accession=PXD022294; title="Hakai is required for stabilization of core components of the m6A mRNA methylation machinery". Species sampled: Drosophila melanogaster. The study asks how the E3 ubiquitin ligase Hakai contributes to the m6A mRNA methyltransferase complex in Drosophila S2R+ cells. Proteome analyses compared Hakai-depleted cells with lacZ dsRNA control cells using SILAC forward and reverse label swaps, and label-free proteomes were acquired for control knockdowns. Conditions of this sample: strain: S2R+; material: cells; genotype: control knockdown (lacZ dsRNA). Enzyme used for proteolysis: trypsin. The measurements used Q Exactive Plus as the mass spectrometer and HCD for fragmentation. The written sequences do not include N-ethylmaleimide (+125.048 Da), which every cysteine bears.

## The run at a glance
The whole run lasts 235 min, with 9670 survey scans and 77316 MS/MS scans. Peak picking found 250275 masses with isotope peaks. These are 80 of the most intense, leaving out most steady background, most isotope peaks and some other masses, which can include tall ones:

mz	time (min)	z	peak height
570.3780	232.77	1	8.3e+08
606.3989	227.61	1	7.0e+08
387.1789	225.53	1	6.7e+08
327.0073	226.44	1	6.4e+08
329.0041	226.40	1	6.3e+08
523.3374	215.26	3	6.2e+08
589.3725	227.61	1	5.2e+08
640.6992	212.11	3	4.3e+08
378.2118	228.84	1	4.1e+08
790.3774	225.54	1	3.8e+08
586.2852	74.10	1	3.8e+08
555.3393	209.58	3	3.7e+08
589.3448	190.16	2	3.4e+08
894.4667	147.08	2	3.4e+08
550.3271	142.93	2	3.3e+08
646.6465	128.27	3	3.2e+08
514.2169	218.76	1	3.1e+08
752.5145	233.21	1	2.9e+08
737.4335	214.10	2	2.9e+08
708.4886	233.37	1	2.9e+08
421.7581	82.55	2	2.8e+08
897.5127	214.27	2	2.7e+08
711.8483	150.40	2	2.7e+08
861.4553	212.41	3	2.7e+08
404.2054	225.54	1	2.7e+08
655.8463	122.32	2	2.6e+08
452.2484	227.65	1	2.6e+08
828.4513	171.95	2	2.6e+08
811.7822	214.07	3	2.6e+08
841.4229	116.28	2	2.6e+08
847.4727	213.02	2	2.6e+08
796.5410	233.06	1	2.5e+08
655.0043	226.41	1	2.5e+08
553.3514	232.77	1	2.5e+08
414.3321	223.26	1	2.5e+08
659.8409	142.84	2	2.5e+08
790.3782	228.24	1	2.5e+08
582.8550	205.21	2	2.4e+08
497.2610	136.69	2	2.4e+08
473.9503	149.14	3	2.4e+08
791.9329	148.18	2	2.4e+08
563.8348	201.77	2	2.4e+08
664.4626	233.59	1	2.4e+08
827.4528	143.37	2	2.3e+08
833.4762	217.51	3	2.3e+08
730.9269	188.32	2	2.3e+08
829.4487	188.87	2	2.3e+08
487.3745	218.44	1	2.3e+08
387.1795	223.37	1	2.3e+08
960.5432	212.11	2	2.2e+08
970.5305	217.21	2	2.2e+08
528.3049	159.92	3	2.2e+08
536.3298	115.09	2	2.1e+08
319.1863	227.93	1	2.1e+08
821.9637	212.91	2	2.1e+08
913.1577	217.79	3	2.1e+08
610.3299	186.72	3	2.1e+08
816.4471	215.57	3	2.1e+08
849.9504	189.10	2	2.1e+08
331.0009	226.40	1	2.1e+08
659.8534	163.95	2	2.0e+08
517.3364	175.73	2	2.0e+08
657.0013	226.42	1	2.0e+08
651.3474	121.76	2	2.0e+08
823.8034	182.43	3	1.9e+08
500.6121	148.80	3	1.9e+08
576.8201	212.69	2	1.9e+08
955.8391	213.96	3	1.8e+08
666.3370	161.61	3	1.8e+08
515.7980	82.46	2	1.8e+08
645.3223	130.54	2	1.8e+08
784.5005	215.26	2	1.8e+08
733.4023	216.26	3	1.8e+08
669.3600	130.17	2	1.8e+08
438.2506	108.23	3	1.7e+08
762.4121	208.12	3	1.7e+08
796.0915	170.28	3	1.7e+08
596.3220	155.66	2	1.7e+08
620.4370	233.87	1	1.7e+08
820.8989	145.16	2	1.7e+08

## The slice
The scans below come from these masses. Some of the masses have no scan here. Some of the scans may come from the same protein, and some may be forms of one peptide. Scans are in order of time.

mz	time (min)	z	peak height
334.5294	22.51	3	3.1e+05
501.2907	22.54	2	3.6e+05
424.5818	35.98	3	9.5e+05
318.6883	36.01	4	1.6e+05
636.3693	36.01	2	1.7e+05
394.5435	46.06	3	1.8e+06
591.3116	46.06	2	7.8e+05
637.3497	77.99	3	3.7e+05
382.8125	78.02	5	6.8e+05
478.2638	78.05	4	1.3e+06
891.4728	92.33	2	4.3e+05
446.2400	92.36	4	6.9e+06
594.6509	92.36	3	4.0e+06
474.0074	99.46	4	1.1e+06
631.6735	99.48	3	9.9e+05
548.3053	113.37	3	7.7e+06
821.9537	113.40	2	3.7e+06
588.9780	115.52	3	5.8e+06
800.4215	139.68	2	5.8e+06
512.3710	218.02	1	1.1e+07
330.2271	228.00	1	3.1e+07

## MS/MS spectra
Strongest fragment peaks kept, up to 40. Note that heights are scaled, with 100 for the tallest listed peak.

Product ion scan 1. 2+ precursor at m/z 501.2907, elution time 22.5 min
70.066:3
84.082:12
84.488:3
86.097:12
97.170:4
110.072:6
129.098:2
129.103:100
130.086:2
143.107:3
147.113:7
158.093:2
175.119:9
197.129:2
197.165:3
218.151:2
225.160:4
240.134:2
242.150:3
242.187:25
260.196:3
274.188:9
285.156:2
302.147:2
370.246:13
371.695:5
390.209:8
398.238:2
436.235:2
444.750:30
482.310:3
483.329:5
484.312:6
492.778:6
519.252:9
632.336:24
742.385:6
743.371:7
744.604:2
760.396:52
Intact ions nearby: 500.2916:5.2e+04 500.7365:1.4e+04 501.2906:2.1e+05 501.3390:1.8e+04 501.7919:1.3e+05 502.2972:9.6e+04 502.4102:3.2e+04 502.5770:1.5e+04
Top candidate: LKQLESQR 0.99
Ions assigned:
70.066:3 unknown
84.082:12 K-NH3 immonium
84.488:3 unknown
86.097:12 L/I immonium
97.170:4 unknown
110.072:6 unknown
129.098:2 unknown
129.103:100 unknown
130.086:2 unknown
143.107:3 unknown
147.113:7 unknown
158.093:2 y1-NH3+
175.119:9 y1+
197.129:2 unknown
197.165:3 unknown
218.151:2 unknown
225.160:4 b2-NH3+
240.134:2 unknown
242.150:3 int. QL
242.187:25 b2+
260.196:3 unknown
274.188:9 unknown
285.156:2 unknown
302.147:2 unknown
370.246:13 b3+
371.695:5 y6-H2O++
390.209:8 y3+
398.238:2 unknown
436.235:2 y7-NH3++
444.750:30 y7++
482.310:3 unknown
483.329:5 b4+
484.312:6 unknown
492.778:6 precursor-NH3++
519.252:9 y4+
632.336:24 y5+
742.385:6 y6-H2O+
743.371:7 y6-NH3+
744.604:2 unknown
760.396:52 y6+

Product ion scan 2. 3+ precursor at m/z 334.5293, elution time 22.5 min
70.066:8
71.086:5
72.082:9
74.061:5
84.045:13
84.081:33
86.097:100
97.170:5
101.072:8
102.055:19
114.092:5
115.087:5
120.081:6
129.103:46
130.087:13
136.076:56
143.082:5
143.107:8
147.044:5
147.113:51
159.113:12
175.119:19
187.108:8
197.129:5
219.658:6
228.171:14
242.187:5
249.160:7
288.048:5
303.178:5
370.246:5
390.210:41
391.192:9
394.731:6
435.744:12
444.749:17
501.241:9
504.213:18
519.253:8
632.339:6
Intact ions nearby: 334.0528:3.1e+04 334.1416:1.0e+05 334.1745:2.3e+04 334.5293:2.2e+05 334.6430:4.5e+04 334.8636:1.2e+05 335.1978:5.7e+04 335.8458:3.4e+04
The same neutral mass as scan 1, at another charge and at about the same time. The peaks in common include that scan's b2+, b3+, y1+, y3+, y4+, y5+ and y7++.
Top candidate: LKQLESQR 0.99
Ions assigned:
70.066:8 unknown
71.086:5 unknown
72.082:9 unknown
74.061:5 unknown
84.045:13 E-H2O immonium
84.081:33 K-NH3 immonium
86.097:100 L/I immonium
97.170:5 unknown
101.072:8 Q immonium
102.055:19 E immonium
114.092:5 unknown
115.087:5 unknown
120.081:6 unknown
129.103:46 unknown
130.087:13 unknown
136.076:56 unknown
143.082:5 unknown
143.107:8 unknown
147.044:5 unknown
147.113:51 unknown
159.113:12 unknown
175.119:19 y1+
187.108:8 unknown
197.129:5 unknown
219.658:6 unknown
228.171:14 unknown
242.187:5 b2+
249.160:7 unknown
288.048:5 unknown
303.178:5 y2+
370.246:5 b3+
390.210:41 y3+
391.192:9 unknown
394.731:6 unknown
435.744:12 y7-H2O++
444.749:17 y7++
501.241:9 y4-H2O+
504.213:18 unknown
519.253:8 y4+
632.339:6 y5+

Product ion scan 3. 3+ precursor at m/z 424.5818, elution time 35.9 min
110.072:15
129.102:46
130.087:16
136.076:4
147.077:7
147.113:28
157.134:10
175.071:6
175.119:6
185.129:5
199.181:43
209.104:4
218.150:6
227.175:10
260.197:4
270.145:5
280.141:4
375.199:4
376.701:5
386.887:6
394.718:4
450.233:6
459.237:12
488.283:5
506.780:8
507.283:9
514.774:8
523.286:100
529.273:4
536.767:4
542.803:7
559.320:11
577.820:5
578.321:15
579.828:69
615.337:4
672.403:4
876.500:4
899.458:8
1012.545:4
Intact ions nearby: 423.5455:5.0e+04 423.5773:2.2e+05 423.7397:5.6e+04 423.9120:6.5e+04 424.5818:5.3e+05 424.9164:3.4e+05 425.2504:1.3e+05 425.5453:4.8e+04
Top candidate: LLKERDEQLK 0.99
Ions assigned:
110.072:15 unknown
129.102:46 y1-H2O+
130.087:16 y1-NH3+
136.076:4 unknown
147.077:7 unknown
147.113:28 y1+
157.134:10 unknown
175.071:6 unknown
175.119:6 unknown
185.129:5 unknown
199.181:43 a2+
209.104:4 unknown
218.150:6 unknown
227.175:10 b2+
260.197:4 y2+
270.145:5 unknown
280.141:4 unknown
375.199:4 unknown
376.701:5 unknown
386.887:6 y9+++
394.718:4 y6++
450.233:6 y7-H2O++
459.237:12 y7++
488.283:5 unknown
506.780:8 b8++
507.283:9 b8++ M+1
514.774:8 y8-NH3++
523.286:100 y8++
529.273:4 int. KERD
536.767:4 unknown
542.803:7 unknown
559.320:11 unknown
577.820:5 unknown
578.321:15 unknown
579.828:69 y9++
615.337:4 unknown
672.403:4 unknown
876.500:4 unknown
899.458:8 y7-H2O+
1012.545:4 b8+

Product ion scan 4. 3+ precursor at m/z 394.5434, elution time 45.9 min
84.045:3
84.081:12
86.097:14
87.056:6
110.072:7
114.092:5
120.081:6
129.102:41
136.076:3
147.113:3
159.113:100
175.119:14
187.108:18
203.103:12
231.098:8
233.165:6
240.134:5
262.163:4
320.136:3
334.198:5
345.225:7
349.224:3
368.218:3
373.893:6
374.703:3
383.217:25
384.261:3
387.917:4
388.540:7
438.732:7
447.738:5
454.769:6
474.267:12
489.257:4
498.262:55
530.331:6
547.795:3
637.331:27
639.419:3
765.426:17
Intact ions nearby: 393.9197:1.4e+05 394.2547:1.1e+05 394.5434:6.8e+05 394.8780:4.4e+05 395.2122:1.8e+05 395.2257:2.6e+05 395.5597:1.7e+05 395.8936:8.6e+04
Top candidate: SVTEKYEAVR 0.99
Ions assigned:
84.045:3 E-H2O immonium
84.081:12 K-NH3 immonium
86.097:14 unknown
87.056:6 unknown
110.072:7 unknown
114.092:5 unknown
120.081:6 unknown
129.102:41 unknown
136.076:3 Y immonium
147.113:3 unknown
159.113:100 a2+
175.119:14 y1+
187.108:18 b2+
203.103:12 int. TE-CO
231.098:8 int. TE
233.165:6 unknown
240.134:5 unknown
262.163:4 unknown
320.136:3 unknown
334.198:5 unknown
345.225:7 y3+
349.224:3 unknown
368.218:3 unknown
373.893:6 unknown
374.703:3 y6-NH3++
383.217:25 y6++
384.261:3 unknown
387.917:4 unknown
388.540:7 precursor-H2O+++
438.732:7 y7-H2O++
447.738:5 y7++
454.769:6 unknown
474.267:12 y4+
489.257:4 y8-H2O++
498.262:55 y8++
530.331:6 unknown
547.795:3 y9++
637.331:27 y5+
639.419:3 unknown
765.426:17 y6+

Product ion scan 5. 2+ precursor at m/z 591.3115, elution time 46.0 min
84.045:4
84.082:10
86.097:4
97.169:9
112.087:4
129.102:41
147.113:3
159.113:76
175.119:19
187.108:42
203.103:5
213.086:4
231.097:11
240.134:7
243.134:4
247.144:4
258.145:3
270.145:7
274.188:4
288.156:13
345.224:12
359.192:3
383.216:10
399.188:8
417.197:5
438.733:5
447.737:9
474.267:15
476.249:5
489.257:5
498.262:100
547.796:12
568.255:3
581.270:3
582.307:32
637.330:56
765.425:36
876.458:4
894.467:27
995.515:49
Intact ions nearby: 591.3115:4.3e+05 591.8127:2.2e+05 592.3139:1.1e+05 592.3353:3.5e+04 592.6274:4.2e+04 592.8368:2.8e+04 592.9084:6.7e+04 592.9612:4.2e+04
The same neutral mass as scan 4, in a different charge state and at about the same time. Shared peaks include that scan's y3+, y4+, y5+, y6+, y6++, y7++, y8++ and y9++.
Top candidate: SVTEKYEAVR 0.99
Ions assigned:
84.045:4 E-H2O immonium
84.082:10 K-NH3 immonium
86.097:4 unknown
97.169:9 unknown
112.087:4 R-NH3 immonium
129.102:41 unknown
147.113:3 unknown
159.113:76 a2+
175.119:19 y1+
187.108:42 b2+
203.103:5 int. TE-CO
213.086:4 int. TE-H2O
231.097:11 int. TE
240.134:7 int. EK-H2O
243.134:4 unknown
247.144:4 unknown
258.145:3 int. EK
270.145:7 b3-H2O+
274.188:4 y2+
288.156:13 b3+
345.224:12 y3+
359.192:3 int. TEK
383.216:10 y6++
399.188:8 b4-H2O+
417.197:5 b4+
438.733:5 y7-H2O++
447.737:9 y7++
474.267:15 y4+
476.249:5 unknown
489.257:5 y8-H2O++
498.262:100 y8++
547.796:12 y9++
568.255:3 unknown
581.270:3 unknown
582.307:32 precursor-H2O++
637.330:56 y5+
765.425:36 y6+
876.458:4 y7-H2O+
894.467:27 y7+
995.515:49 y8+

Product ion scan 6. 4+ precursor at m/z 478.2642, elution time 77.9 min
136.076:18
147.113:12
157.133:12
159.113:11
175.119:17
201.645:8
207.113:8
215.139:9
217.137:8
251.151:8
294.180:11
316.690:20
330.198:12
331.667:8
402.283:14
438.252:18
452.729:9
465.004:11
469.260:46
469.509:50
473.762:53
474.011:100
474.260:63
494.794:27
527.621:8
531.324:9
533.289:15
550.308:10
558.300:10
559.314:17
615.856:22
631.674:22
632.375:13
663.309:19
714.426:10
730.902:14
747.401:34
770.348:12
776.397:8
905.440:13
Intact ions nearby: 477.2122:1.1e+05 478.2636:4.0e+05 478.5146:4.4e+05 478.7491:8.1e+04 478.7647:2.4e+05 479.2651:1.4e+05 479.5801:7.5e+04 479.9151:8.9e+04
Top candidate: QAIHTELELKDTEVRK 0.99
Ions assigned:
136.076:18 unknown
147.113:12 y1+
157.133:12 unknown
159.113:11 unknown
175.119:17 unknown
201.645:8 y3++
207.113:8 unknown
215.139:9 unknown
217.137:8 unknown
251.151:8 int. IH
294.180:11 unknown
316.690:20 y5++
330.198:12 y8+++
331.667:8 b6-H2O++
402.283:14 y3+
438.252:18 y7++
452.729:9 b8-H2O++
465.004:11 unknown
469.260:46 unknown
469.509:50 unknown
473.762:53 precursor-H2O++++
474.011:100 precursor-NH3++++
474.260:63 precursor-NH3++++ M+1
494.794:27 y8++
527.621:8 unknown
531.324:9 y4+
533.289:15 y13+++
550.308:10 y9-H2O++
558.300:10 unknown
559.314:17 y9++
615.856:22 y10++
631.674:22 unknown
632.375:13 y5+
663.309:19 b6-NH3+
714.426:10 unknown
730.902:14 y12++
747.401:34 y6+
770.348:12 unknown
776.397:8 b7-NH3+
905.440:13 b8-NH3+

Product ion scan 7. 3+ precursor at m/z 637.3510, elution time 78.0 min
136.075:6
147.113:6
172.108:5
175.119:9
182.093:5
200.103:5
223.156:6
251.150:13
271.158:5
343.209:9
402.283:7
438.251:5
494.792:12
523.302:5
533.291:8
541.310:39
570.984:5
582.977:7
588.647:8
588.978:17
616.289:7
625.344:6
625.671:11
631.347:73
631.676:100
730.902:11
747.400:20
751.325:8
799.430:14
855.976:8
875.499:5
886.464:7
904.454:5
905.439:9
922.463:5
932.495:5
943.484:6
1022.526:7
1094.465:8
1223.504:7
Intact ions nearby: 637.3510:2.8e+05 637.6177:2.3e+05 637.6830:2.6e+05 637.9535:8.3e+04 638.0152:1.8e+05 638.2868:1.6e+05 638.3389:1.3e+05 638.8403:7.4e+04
The same neutral mass as scan 6, at another charge and at about the same time. Recurring here: scan 6's y1+, y3+, y6+, y7++, y8++, y12++ and y13+++.
Top candidate: QAIHTELELKDTEVRK 0.99
Ions assigned:
136.075:6 unknown
147.113:6 y1+
172.108:5 a2+
175.119:9 unknown
182.093:5 b2-H2O+
200.103:5 b2+
223.156:6 int. IH-CO
251.150:13 int. IH
271.158:5 unknown
343.209:9 unknown
402.283:7 y3+
438.251:5 y7++
494.792:12 y8++
523.302:5 unknown
533.291:8 y13+++
541.310:39 unknown
570.984:5 y14+++
582.977:7 unknown
588.647:8 unknown
588.978:17 unknown
616.289:7 unknown
625.344:6 unknown
625.671:11 unknown
631.347:73 precursor-H2O+++
631.676:100 precursor-NH3+++
730.902:11 y12++
747.400:20 y6+
751.325:8 unknown
799.430:14 y13++
855.976:8 y14++
875.499:5 y7+
886.464:7 unknown
904.454:5 b8-H2O+
905.439:9 b8-NH3+
922.463:5 b8+
932.495:5 unknown
943.484:6 unknown
1022.526:7 unknown
1094.465:8 unknown
1223.504:7 unknown

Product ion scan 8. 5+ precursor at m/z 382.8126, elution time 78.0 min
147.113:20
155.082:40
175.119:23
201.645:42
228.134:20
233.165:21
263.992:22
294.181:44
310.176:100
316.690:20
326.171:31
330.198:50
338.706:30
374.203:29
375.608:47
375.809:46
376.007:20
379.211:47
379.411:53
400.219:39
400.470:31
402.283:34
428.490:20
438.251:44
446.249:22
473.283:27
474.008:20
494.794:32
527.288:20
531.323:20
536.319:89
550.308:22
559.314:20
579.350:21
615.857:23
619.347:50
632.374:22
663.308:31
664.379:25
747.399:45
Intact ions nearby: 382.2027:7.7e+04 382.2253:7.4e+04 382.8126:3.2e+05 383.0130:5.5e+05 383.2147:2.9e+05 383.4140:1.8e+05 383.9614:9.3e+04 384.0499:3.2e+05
The same neutral mass as scan 6, at another charge and at about the same time. Recurring here: scan 6's y5+, y5++, y6+, y7++, y8++, y8+++, y9++ and y10++.
Top candidate: QAIHTELELKDTEVRK 0.99
Ions assigned:
147.113:20 y1+
155.082:40 unknown
175.119:23 unknown
201.645:42 y3++
228.134:20 unknown
233.165:21 unknown
263.992:22 unknown
294.181:44 unknown
310.176:100 unknown
316.690:20 y5++
326.171:31 unknown
330.198:50 y8+++
338.706:30 unknown
374.203:29 y6++
375.608:47 unknown
375.809:46 unknown
376.007:20 unknown
379.211:47 precursor-H2O^5
379.411:53 precursor-NH3^5
400.219:39 unknown
400.470:31 unknown
402.283:34 y3+
428.490:20 unknown
438.251:44 y7++
446.249:22 unknown
473.283:27 unknown
474.008:20 unknown
494.794:32 y8++
527.288:20 unknown
531.323:20 y4+
536.319:89 unknown
550.308:22 y9-H2O++
559.314:20 y9++
579.350:21 unknown
615.857:23 y10++
619.347:50 unknown
632.374:22 y5+
663.308:31 b6-NH3+
664.379:25 unknown
747.399:45 y6+

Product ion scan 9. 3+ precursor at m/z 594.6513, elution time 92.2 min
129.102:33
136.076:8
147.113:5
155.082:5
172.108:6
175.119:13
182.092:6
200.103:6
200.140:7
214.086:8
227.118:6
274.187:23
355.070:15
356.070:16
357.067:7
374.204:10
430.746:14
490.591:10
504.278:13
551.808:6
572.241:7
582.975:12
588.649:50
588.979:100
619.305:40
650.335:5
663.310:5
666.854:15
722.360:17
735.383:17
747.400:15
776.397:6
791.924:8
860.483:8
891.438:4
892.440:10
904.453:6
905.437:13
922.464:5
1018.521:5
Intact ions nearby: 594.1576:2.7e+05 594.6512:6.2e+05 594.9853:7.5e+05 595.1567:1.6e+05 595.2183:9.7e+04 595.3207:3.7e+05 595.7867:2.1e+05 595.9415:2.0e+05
Against scan 8, the neutral mass is about 128.09 Da lighter. Shifted by that mass, divided by the ion's charge: that scan's y3+ to 274.187 (y2+ here), y5+ to 504.278 (y4+ here), y6+ to 619.305 (y5+ here), y7++ to 374.204 (y6++ here), y8++ to 430.746 (y7++ here).
Top candidate: QAIHTELELKDTEVR 0.99
Ions assigned:
129.102:33 unknown
136.076:8 unknown
147.113:5 unknown
155.082:5 unknown
172.108:6 a2+
175.119:13 y1+
182.092:6 b2-H2O+
200.103:6 b2+
200.140:7 unknown
214.086:8 unknown
227.118:6 unknown
274.187:23 y2+
355.070:15 unknown
356.070:16 unknown
357.067:7 unknown
374.204:10 y6++
430.746:14 y7++
490.591:10 y12+++
504.278:13 y4+
551.808:6 y9++
572.241:7 unknown
582.975:12 unknown
588.649:50 precursor-H2O+++
588.979:100 precursor-NH3+++
619.305:40 y5+
650.335:5 unknown
663.310:5 b6-NH3+
666.854:15 y11++
722.360:17 unknown
735.383:17 y12++
747.400:15 y6+
776.397:6 b7-NH3+
791.924:8 y13++
860.483:8 y7+
891.438:4 unknown
892.440:10 unknown
904.453:6 b8-H2O+
905.437:13 b8-NH3+
922.464:5 b8+
1018.521:5 b9-NH3+

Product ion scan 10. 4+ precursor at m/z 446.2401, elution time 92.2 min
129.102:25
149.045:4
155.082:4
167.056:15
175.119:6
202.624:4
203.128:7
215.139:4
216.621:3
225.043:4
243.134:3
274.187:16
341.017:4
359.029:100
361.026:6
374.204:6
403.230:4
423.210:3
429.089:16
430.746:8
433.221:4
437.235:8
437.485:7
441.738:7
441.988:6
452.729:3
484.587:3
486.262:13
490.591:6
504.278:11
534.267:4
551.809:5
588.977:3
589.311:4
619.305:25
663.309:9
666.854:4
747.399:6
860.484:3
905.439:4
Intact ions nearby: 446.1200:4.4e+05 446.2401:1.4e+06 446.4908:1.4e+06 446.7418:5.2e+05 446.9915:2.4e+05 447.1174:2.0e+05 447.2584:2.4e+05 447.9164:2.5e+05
Same neutral mass as scan 9, at another charge and at about the same time. The peaks in common include scan 9's y5+, y6+, y6++, y7+, y7++, y9++, y11++ and y12+++.
Top candidate: QAIHTELELKDTEVR 0.99
Ions assigned:
129.102:25 unknown
149.045:4 unknown
155.082:4 unknown
167.056:15 unknown
175.119:6 y1+
202.624:4 unknown
203.128:7 unknown
215.139:4 int. EL-CO
216.621:3 b4-H2O++
225.043:4 unknown
243.134:3 int. EL
274.187:16 y2+
341.017:4 unknown
359.029:100 unknown
361.026:6 unknown
374.204:6 y6++
403.230:4 y3+
423.210:3 unknown
429.089:16 unknown
430.746:8 y7++
433.221:4 b4-NH3+
437.235:8 unknown
437.485:7 unknown
441.738:7 precursor-H2O++++
441.988:6 precursor-NH3++++
452.729:3 b8-H2O++
484.587:3 unknown
486.262:13 y4-H2O+
490.591:6 y12+++
504.278:11 y4+
534.267:4 b5-NH3+
551.809:5 y9++
588.977:3 unknown
589.311:4 unknown
619.305:25 y5+
663.309:9 b6-NH3+
666.854:4 y11++
747.399:6 y6+
860.484:3 y7+
905.439:4 b8-NH3+

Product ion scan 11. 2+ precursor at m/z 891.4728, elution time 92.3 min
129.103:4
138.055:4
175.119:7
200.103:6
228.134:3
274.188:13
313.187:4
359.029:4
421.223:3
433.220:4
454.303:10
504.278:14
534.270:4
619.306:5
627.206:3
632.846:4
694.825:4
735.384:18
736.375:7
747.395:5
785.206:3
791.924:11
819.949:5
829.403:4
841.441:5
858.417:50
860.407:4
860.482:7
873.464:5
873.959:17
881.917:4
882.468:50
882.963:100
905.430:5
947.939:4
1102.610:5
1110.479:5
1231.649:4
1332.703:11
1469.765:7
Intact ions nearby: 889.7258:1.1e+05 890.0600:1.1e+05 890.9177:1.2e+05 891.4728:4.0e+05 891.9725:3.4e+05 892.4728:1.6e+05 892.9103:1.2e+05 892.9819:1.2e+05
The same neutral mass as scan 10, in a different charge state and at about the same time. The peaks in common include scan 10's y1+, y2+, y4+, y5+, y6+ and y7+.
Top candidate: QAIHTELELKDTEVR 0.99
Ions assigned:
129.103:4 unknown
138.055:4 unknown
175.119:7 y1+
200.103:6 b2+
228.134:3 unknown
274.188:13 y2+
313.187:4 b3+
359.029:4 unknown
421.223:3 unknown
433.220:4 b4-NH3+
454.303:10 unknown
504.278:14 y4+
534.270:4 b5-NH3+
619.306:5 y5+
627.206:3 unknown
632.846:4 unknown
694.825:4 unknown
735.384:18 y12++
736.375:7 unknown
747.395:5 y6+
785.206:3 unknown
791.924:11 y13++
819.949:5 unknown
829.403:4 unknown
841.441:5 unknown
858.417:50 unknown
860.407:4 unknown
860.482:7 y7+
873.464:5 unknown
873.959:17 unknown
881.917:4 unknown
882.468:50 precursor-H2O++
882.963:100 precursor-NH3++
905.430:5 b8-NH3+
947.939:4 unknown
1102.610:5 y9+
1110.479:5 unknown
1231.649:4 y10+
1332.703:11 y11+
1469.765:7 y12+

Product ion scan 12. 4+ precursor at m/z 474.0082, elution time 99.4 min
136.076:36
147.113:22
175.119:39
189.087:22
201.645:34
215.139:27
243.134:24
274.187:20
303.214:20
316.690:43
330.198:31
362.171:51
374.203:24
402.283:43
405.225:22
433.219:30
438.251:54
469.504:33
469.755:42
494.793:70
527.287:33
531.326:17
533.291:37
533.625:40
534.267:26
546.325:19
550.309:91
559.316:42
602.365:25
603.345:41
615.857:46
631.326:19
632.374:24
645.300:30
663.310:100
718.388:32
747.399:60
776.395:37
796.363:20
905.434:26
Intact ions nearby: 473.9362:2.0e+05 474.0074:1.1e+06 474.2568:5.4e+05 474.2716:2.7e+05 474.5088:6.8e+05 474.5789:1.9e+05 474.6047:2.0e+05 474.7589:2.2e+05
Compared with scan 8, the neutral mass is about 17.02 Da lighter. Shared peaks include that scan's y5++, y6+, y6++, y7++, y8++, y8+++, y9++ and y10++.
Top candidate: [Gln->pyro-Glu]-QAIHTELELKDTEVRK 0.99
Ions assigned:
136.076:36 unknown
147.113:22 y1+
175.119:39 unknown
189.087:22 unknown
201.645:34 y3++
215.139:27 int. EL-CO
243.134:24 int. EL
274.187:20 unknown
303.214:20 y2+
316.690:43 y5++
330.198:31 y8+++
362.171:51 unknown
374.203:24 y6++
402.283:43 y3+
405.225:22 a4+
433.219:30 b4+
438.251:54 y7++
469.504:33 precursor-H2O++++
469.755:42 precursor-NH3++++
494.793:70 y8++
527.287:33 unknown
531.326:17 y4+
533.291:37 y13+++
533.625:40 y13+++ M+1
534.267:26 b5+
546.325:19 unknown
550.309:91 y9-H2O++
559.316:42 y9++
602.365:25 unknown
603.345:41 unknown
615.857:46 y10++
631.326:19 b11++
632.374:24 y5+
645.300:30 b6-H2O+
663.310:100 b6+
718.388:32 unknown
747.399:60 y6+
776.395:37 b7+
796.363:20 unknown
905.434:26 b8+

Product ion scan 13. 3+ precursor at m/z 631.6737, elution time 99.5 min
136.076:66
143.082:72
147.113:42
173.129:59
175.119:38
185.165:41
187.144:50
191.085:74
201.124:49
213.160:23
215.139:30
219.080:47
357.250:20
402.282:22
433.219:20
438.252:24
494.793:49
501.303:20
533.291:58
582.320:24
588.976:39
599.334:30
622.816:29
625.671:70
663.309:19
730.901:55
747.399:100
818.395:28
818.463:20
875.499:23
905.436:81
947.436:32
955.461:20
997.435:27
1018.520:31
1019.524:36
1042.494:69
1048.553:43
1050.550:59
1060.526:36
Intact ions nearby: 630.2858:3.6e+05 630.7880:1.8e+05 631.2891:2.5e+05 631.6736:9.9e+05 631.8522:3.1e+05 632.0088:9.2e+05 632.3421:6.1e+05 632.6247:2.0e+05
The same neutral mass as scan 12, at another charge and at about the same time. Shared peaks include scan 12's b6+, b8+, y1+, y3+, y6+, y7++, y8++ and y13+++.
Top candidate: [Gln->pyro-Glu]-QAIHTELELKDTEVRK 0.90
Ions assigned:
136.076:66 unknown
143.082:72 unknown
147.113:42 y1+
173.129:59 unknown
175.119:38 unknown
185.165:41 unknown
187.144:50 unknown
191.085:74 unknown
201.124:49 unknown
213.160:23 unknown
215.139:30 unknown
219.080:47 unknown
357.250:20 unknown
402.282:22 y3+
433.219:20 b4+
438.252:24 y7++
494.793:49 y8++
501.303:20 unknown
533.291:58 y13+++
582.320:24 unknown
588.976:39 unknown
599.334:30 unknown
622.816:29 b11-NH3++
625.671:70 precursor-H2O+++
663.309:19 b6+
730.901:55 y12++
747.399:100 y6+
818.395:28 unknown
818.463:20 unknown
875.499:23 y7+
905.436:81 b8+
947.436:32 unknown
955.461:20 unknown
997.435:27 unknown
1018.520:31 b9+
1019.524:36 b9+ M+1
1042.494:69 unknown
1048.553:43 unknown
1050.550:59 unknown
1060.526:36 unknown

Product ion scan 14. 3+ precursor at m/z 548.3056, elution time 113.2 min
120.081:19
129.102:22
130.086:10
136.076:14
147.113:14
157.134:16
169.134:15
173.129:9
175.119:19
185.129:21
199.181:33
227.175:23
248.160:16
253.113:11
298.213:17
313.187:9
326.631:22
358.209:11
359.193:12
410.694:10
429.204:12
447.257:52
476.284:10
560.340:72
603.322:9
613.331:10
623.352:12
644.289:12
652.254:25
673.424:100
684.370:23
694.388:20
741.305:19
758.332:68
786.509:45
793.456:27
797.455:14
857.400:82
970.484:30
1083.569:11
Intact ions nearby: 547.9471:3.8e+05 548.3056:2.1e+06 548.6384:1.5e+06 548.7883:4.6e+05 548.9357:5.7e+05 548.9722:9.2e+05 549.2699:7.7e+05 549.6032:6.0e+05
Top candidate: KQEEENVLLLAQTK 0.99
Ions assigned:
120.081:19 b2-H2O++
129.102:22 y1-H2O+
130.086:10 y1-NH3+
136.076:14 unknown
147.113:14 y1+
157.134:16 int. LA-CO
169.134:15 unknown
173.129:9 unknown
175.119:19 unknown
185.129:21 int. LA
199.181:33 int. LL-CO
227.175:23 int. LL
248.160:16 y2+
253.113:11 unknown
298.213:17 int. LLA
313.187:9 int. LAQ
326.631:22 unknown
358.209:11 a3+
359.193:12 y3-NH3+
410.694:10 unknown
429.204:12 b7++
447.257:52 y4+
476.284:10 unknown
560.340:72 y5+
603.322:9 unknown
613.331:10 unknown
623.352:12 unknown
644.289:12 b5+
652.254:25 unknown
673.424:100 y6+
684.370:23 unknown
694.388:20 unknown
741.305:19 b6-NH3+
758.332:68 b6+
786.509:45 y7+
793.456:27 unknown
797.455:14 unknown
857.400:82 b7+
970.484:30 b8+
1083.569:11 b9+

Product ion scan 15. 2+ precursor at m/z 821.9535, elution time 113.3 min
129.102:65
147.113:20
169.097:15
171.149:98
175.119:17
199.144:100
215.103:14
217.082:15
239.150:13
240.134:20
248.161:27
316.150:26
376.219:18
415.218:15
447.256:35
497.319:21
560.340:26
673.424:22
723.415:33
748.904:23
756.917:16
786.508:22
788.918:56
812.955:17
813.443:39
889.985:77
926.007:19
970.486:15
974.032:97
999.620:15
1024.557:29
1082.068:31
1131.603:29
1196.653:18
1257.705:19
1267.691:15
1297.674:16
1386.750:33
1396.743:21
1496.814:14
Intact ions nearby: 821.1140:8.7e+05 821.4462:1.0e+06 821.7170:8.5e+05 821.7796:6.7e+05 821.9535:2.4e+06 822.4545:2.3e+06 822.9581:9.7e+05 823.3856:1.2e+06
The same neutral mass as scan 14, in a different charge state and at about the same time. Recurring here: that scan's b8+, y1+, y2+, y4+, y5+, y6+ and y7+.
Top candidate: KQEEENVLLLAQTK 0.99
Ions assigned:
129.102:65 y1-H2O+
147.113:20 y1+
169.097:15 unknown
171.149:98 unknown
175.119:17 unknown
199.144:100 unknown
215.103:14 unknown
217.082:15 unknown
239.150:13 b2-H2O+
240.134:20 b2-NH3+
248.161:27 y2+
316.150:26 unknown
376.219:18 y3+
415.218:15 unknown
447.256:35 y4+
497.319:21 unknown
560.340:26 y5+
673.424:22 y6+
723.415:33 unknown
748.904:23 b13++
756.917:16 unknown
786.508:22 y7+
788.918:56 unknown
812.955:17 precursor-H2O++
813.443:39 precursor-NH3++
889.985:77 unknown
926.007:19 unknown
970.486:15 b8+
974.032:97 unknown
999.620:15 y9+
1024.557:29 unknown
1082.068:31 unknown
1131.603:29 unknown
1196.653:18 b10+
1257.705:19 y11+
1267.691:15 b11+
1297.674:16 unknown
1386.750:33 y12+
1396.743:21 unknown
1496.814:14 unknown

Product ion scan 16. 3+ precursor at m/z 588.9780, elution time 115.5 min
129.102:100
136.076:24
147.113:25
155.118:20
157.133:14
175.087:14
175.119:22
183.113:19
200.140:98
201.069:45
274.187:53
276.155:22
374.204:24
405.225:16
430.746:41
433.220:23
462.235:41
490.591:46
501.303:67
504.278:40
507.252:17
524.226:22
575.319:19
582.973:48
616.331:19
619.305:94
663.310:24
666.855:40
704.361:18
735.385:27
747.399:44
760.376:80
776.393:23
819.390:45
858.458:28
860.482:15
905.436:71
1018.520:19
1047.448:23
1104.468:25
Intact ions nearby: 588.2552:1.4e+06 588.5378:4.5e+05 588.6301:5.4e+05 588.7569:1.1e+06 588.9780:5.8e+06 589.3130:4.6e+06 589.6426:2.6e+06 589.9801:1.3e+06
Relative to scan 11, this peptide measures about 17.02 Da lighter. Shared peaks include scan 11's y1+, y2+, y4+, y5+, y6+, y7+ and y12++.
Top candidate: [Gln->pyro-Glu]-QAIHTELELKDTEVR 0.99
Ions assigned:
129.102:100 unknown
136.076:24 unknown
147.113:25 unknown
155.118:20 unknown
157.133:14 unknown
175.087:14 unknown
175.119:22 y1+
183.113:19 unknown
200.140:98 unknown
201.069:45 unknown
274.187:53 y2+
276.155:22 unknown
374.204:24 y6++
405.225:16 a4+
430.746:41 y7++
433.220:23 b4+
462.235:41 unknown
490.591:46 y12+++
501.303:67 unknown
504.278:40 y4+
507.252:17 unknown
524.226:22 unknown
575.319:19 unknown
582.973:48 precursor-H2O+++
616.331:19 y10++
619.305:94 y5+
663.310:24 b6+
666.855:40 y11++
704.361:18 unknown
735.385:27 y12++
747.399:44 y6+
760.376:80 unknown
776.393:23 b7+
819.390:45 unknown
858.458:28 unknown
860.482:15 y7+
905.436:71 b8+
1018.520:19 b9+
1047.448:23 unknown
1104.468:25 unknown

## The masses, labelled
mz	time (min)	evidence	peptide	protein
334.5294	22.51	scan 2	LKQLESQR	Golgin245
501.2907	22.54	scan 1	LKQLESQR	Golgin245
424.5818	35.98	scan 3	LLKERDEQLK	Golgin245
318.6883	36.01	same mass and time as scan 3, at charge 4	LLKERDEQLK	Golgin245
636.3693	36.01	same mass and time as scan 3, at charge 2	LLKERDEQLK	Golgin245
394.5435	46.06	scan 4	SVTEKYEAVR	Golgin245
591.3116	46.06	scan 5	SVTEKYEAVR	Golgin245
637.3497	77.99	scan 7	QAIHTELELKDTEVRK	Golgin245
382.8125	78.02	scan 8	QAIHTELELKDTEVRK	Golgin245
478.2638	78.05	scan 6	QAIHTELELKDTEVRK	Golgin245
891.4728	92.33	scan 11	QAIHTELELKDTEVR	Golgin245
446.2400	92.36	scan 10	QAIHTELELKDTEVR	Golgin245
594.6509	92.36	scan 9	QAIHTELELKDTEVR	Golgin245
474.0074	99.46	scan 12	[Gln->pyro-Glu]-QAIHTELELKDTEVRK	Golgin245
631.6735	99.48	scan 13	[Gln->pyro-Glu]-QAIHTELELKDTEVRK	Golgin245
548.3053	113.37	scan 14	KQEEENVLLLAQTK	Golgin245
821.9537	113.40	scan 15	KQEEENVLLLAQTK	Golgin245
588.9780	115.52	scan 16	[Gln->pyro-Glu]-QAIHTELELKDTEVR	Golgin245
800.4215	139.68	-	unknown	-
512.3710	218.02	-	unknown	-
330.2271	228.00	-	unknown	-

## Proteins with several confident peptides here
- Scans 1, 2, 3, 4, 5, 6, 7, 8, 9, 10, 11, 12, 13, 14, 15 and 16: 6 peptides of SD05887p (Golgin245, Q8T8Q5). These scans cover residues 289-338 and 343-350 of its 1489 residues.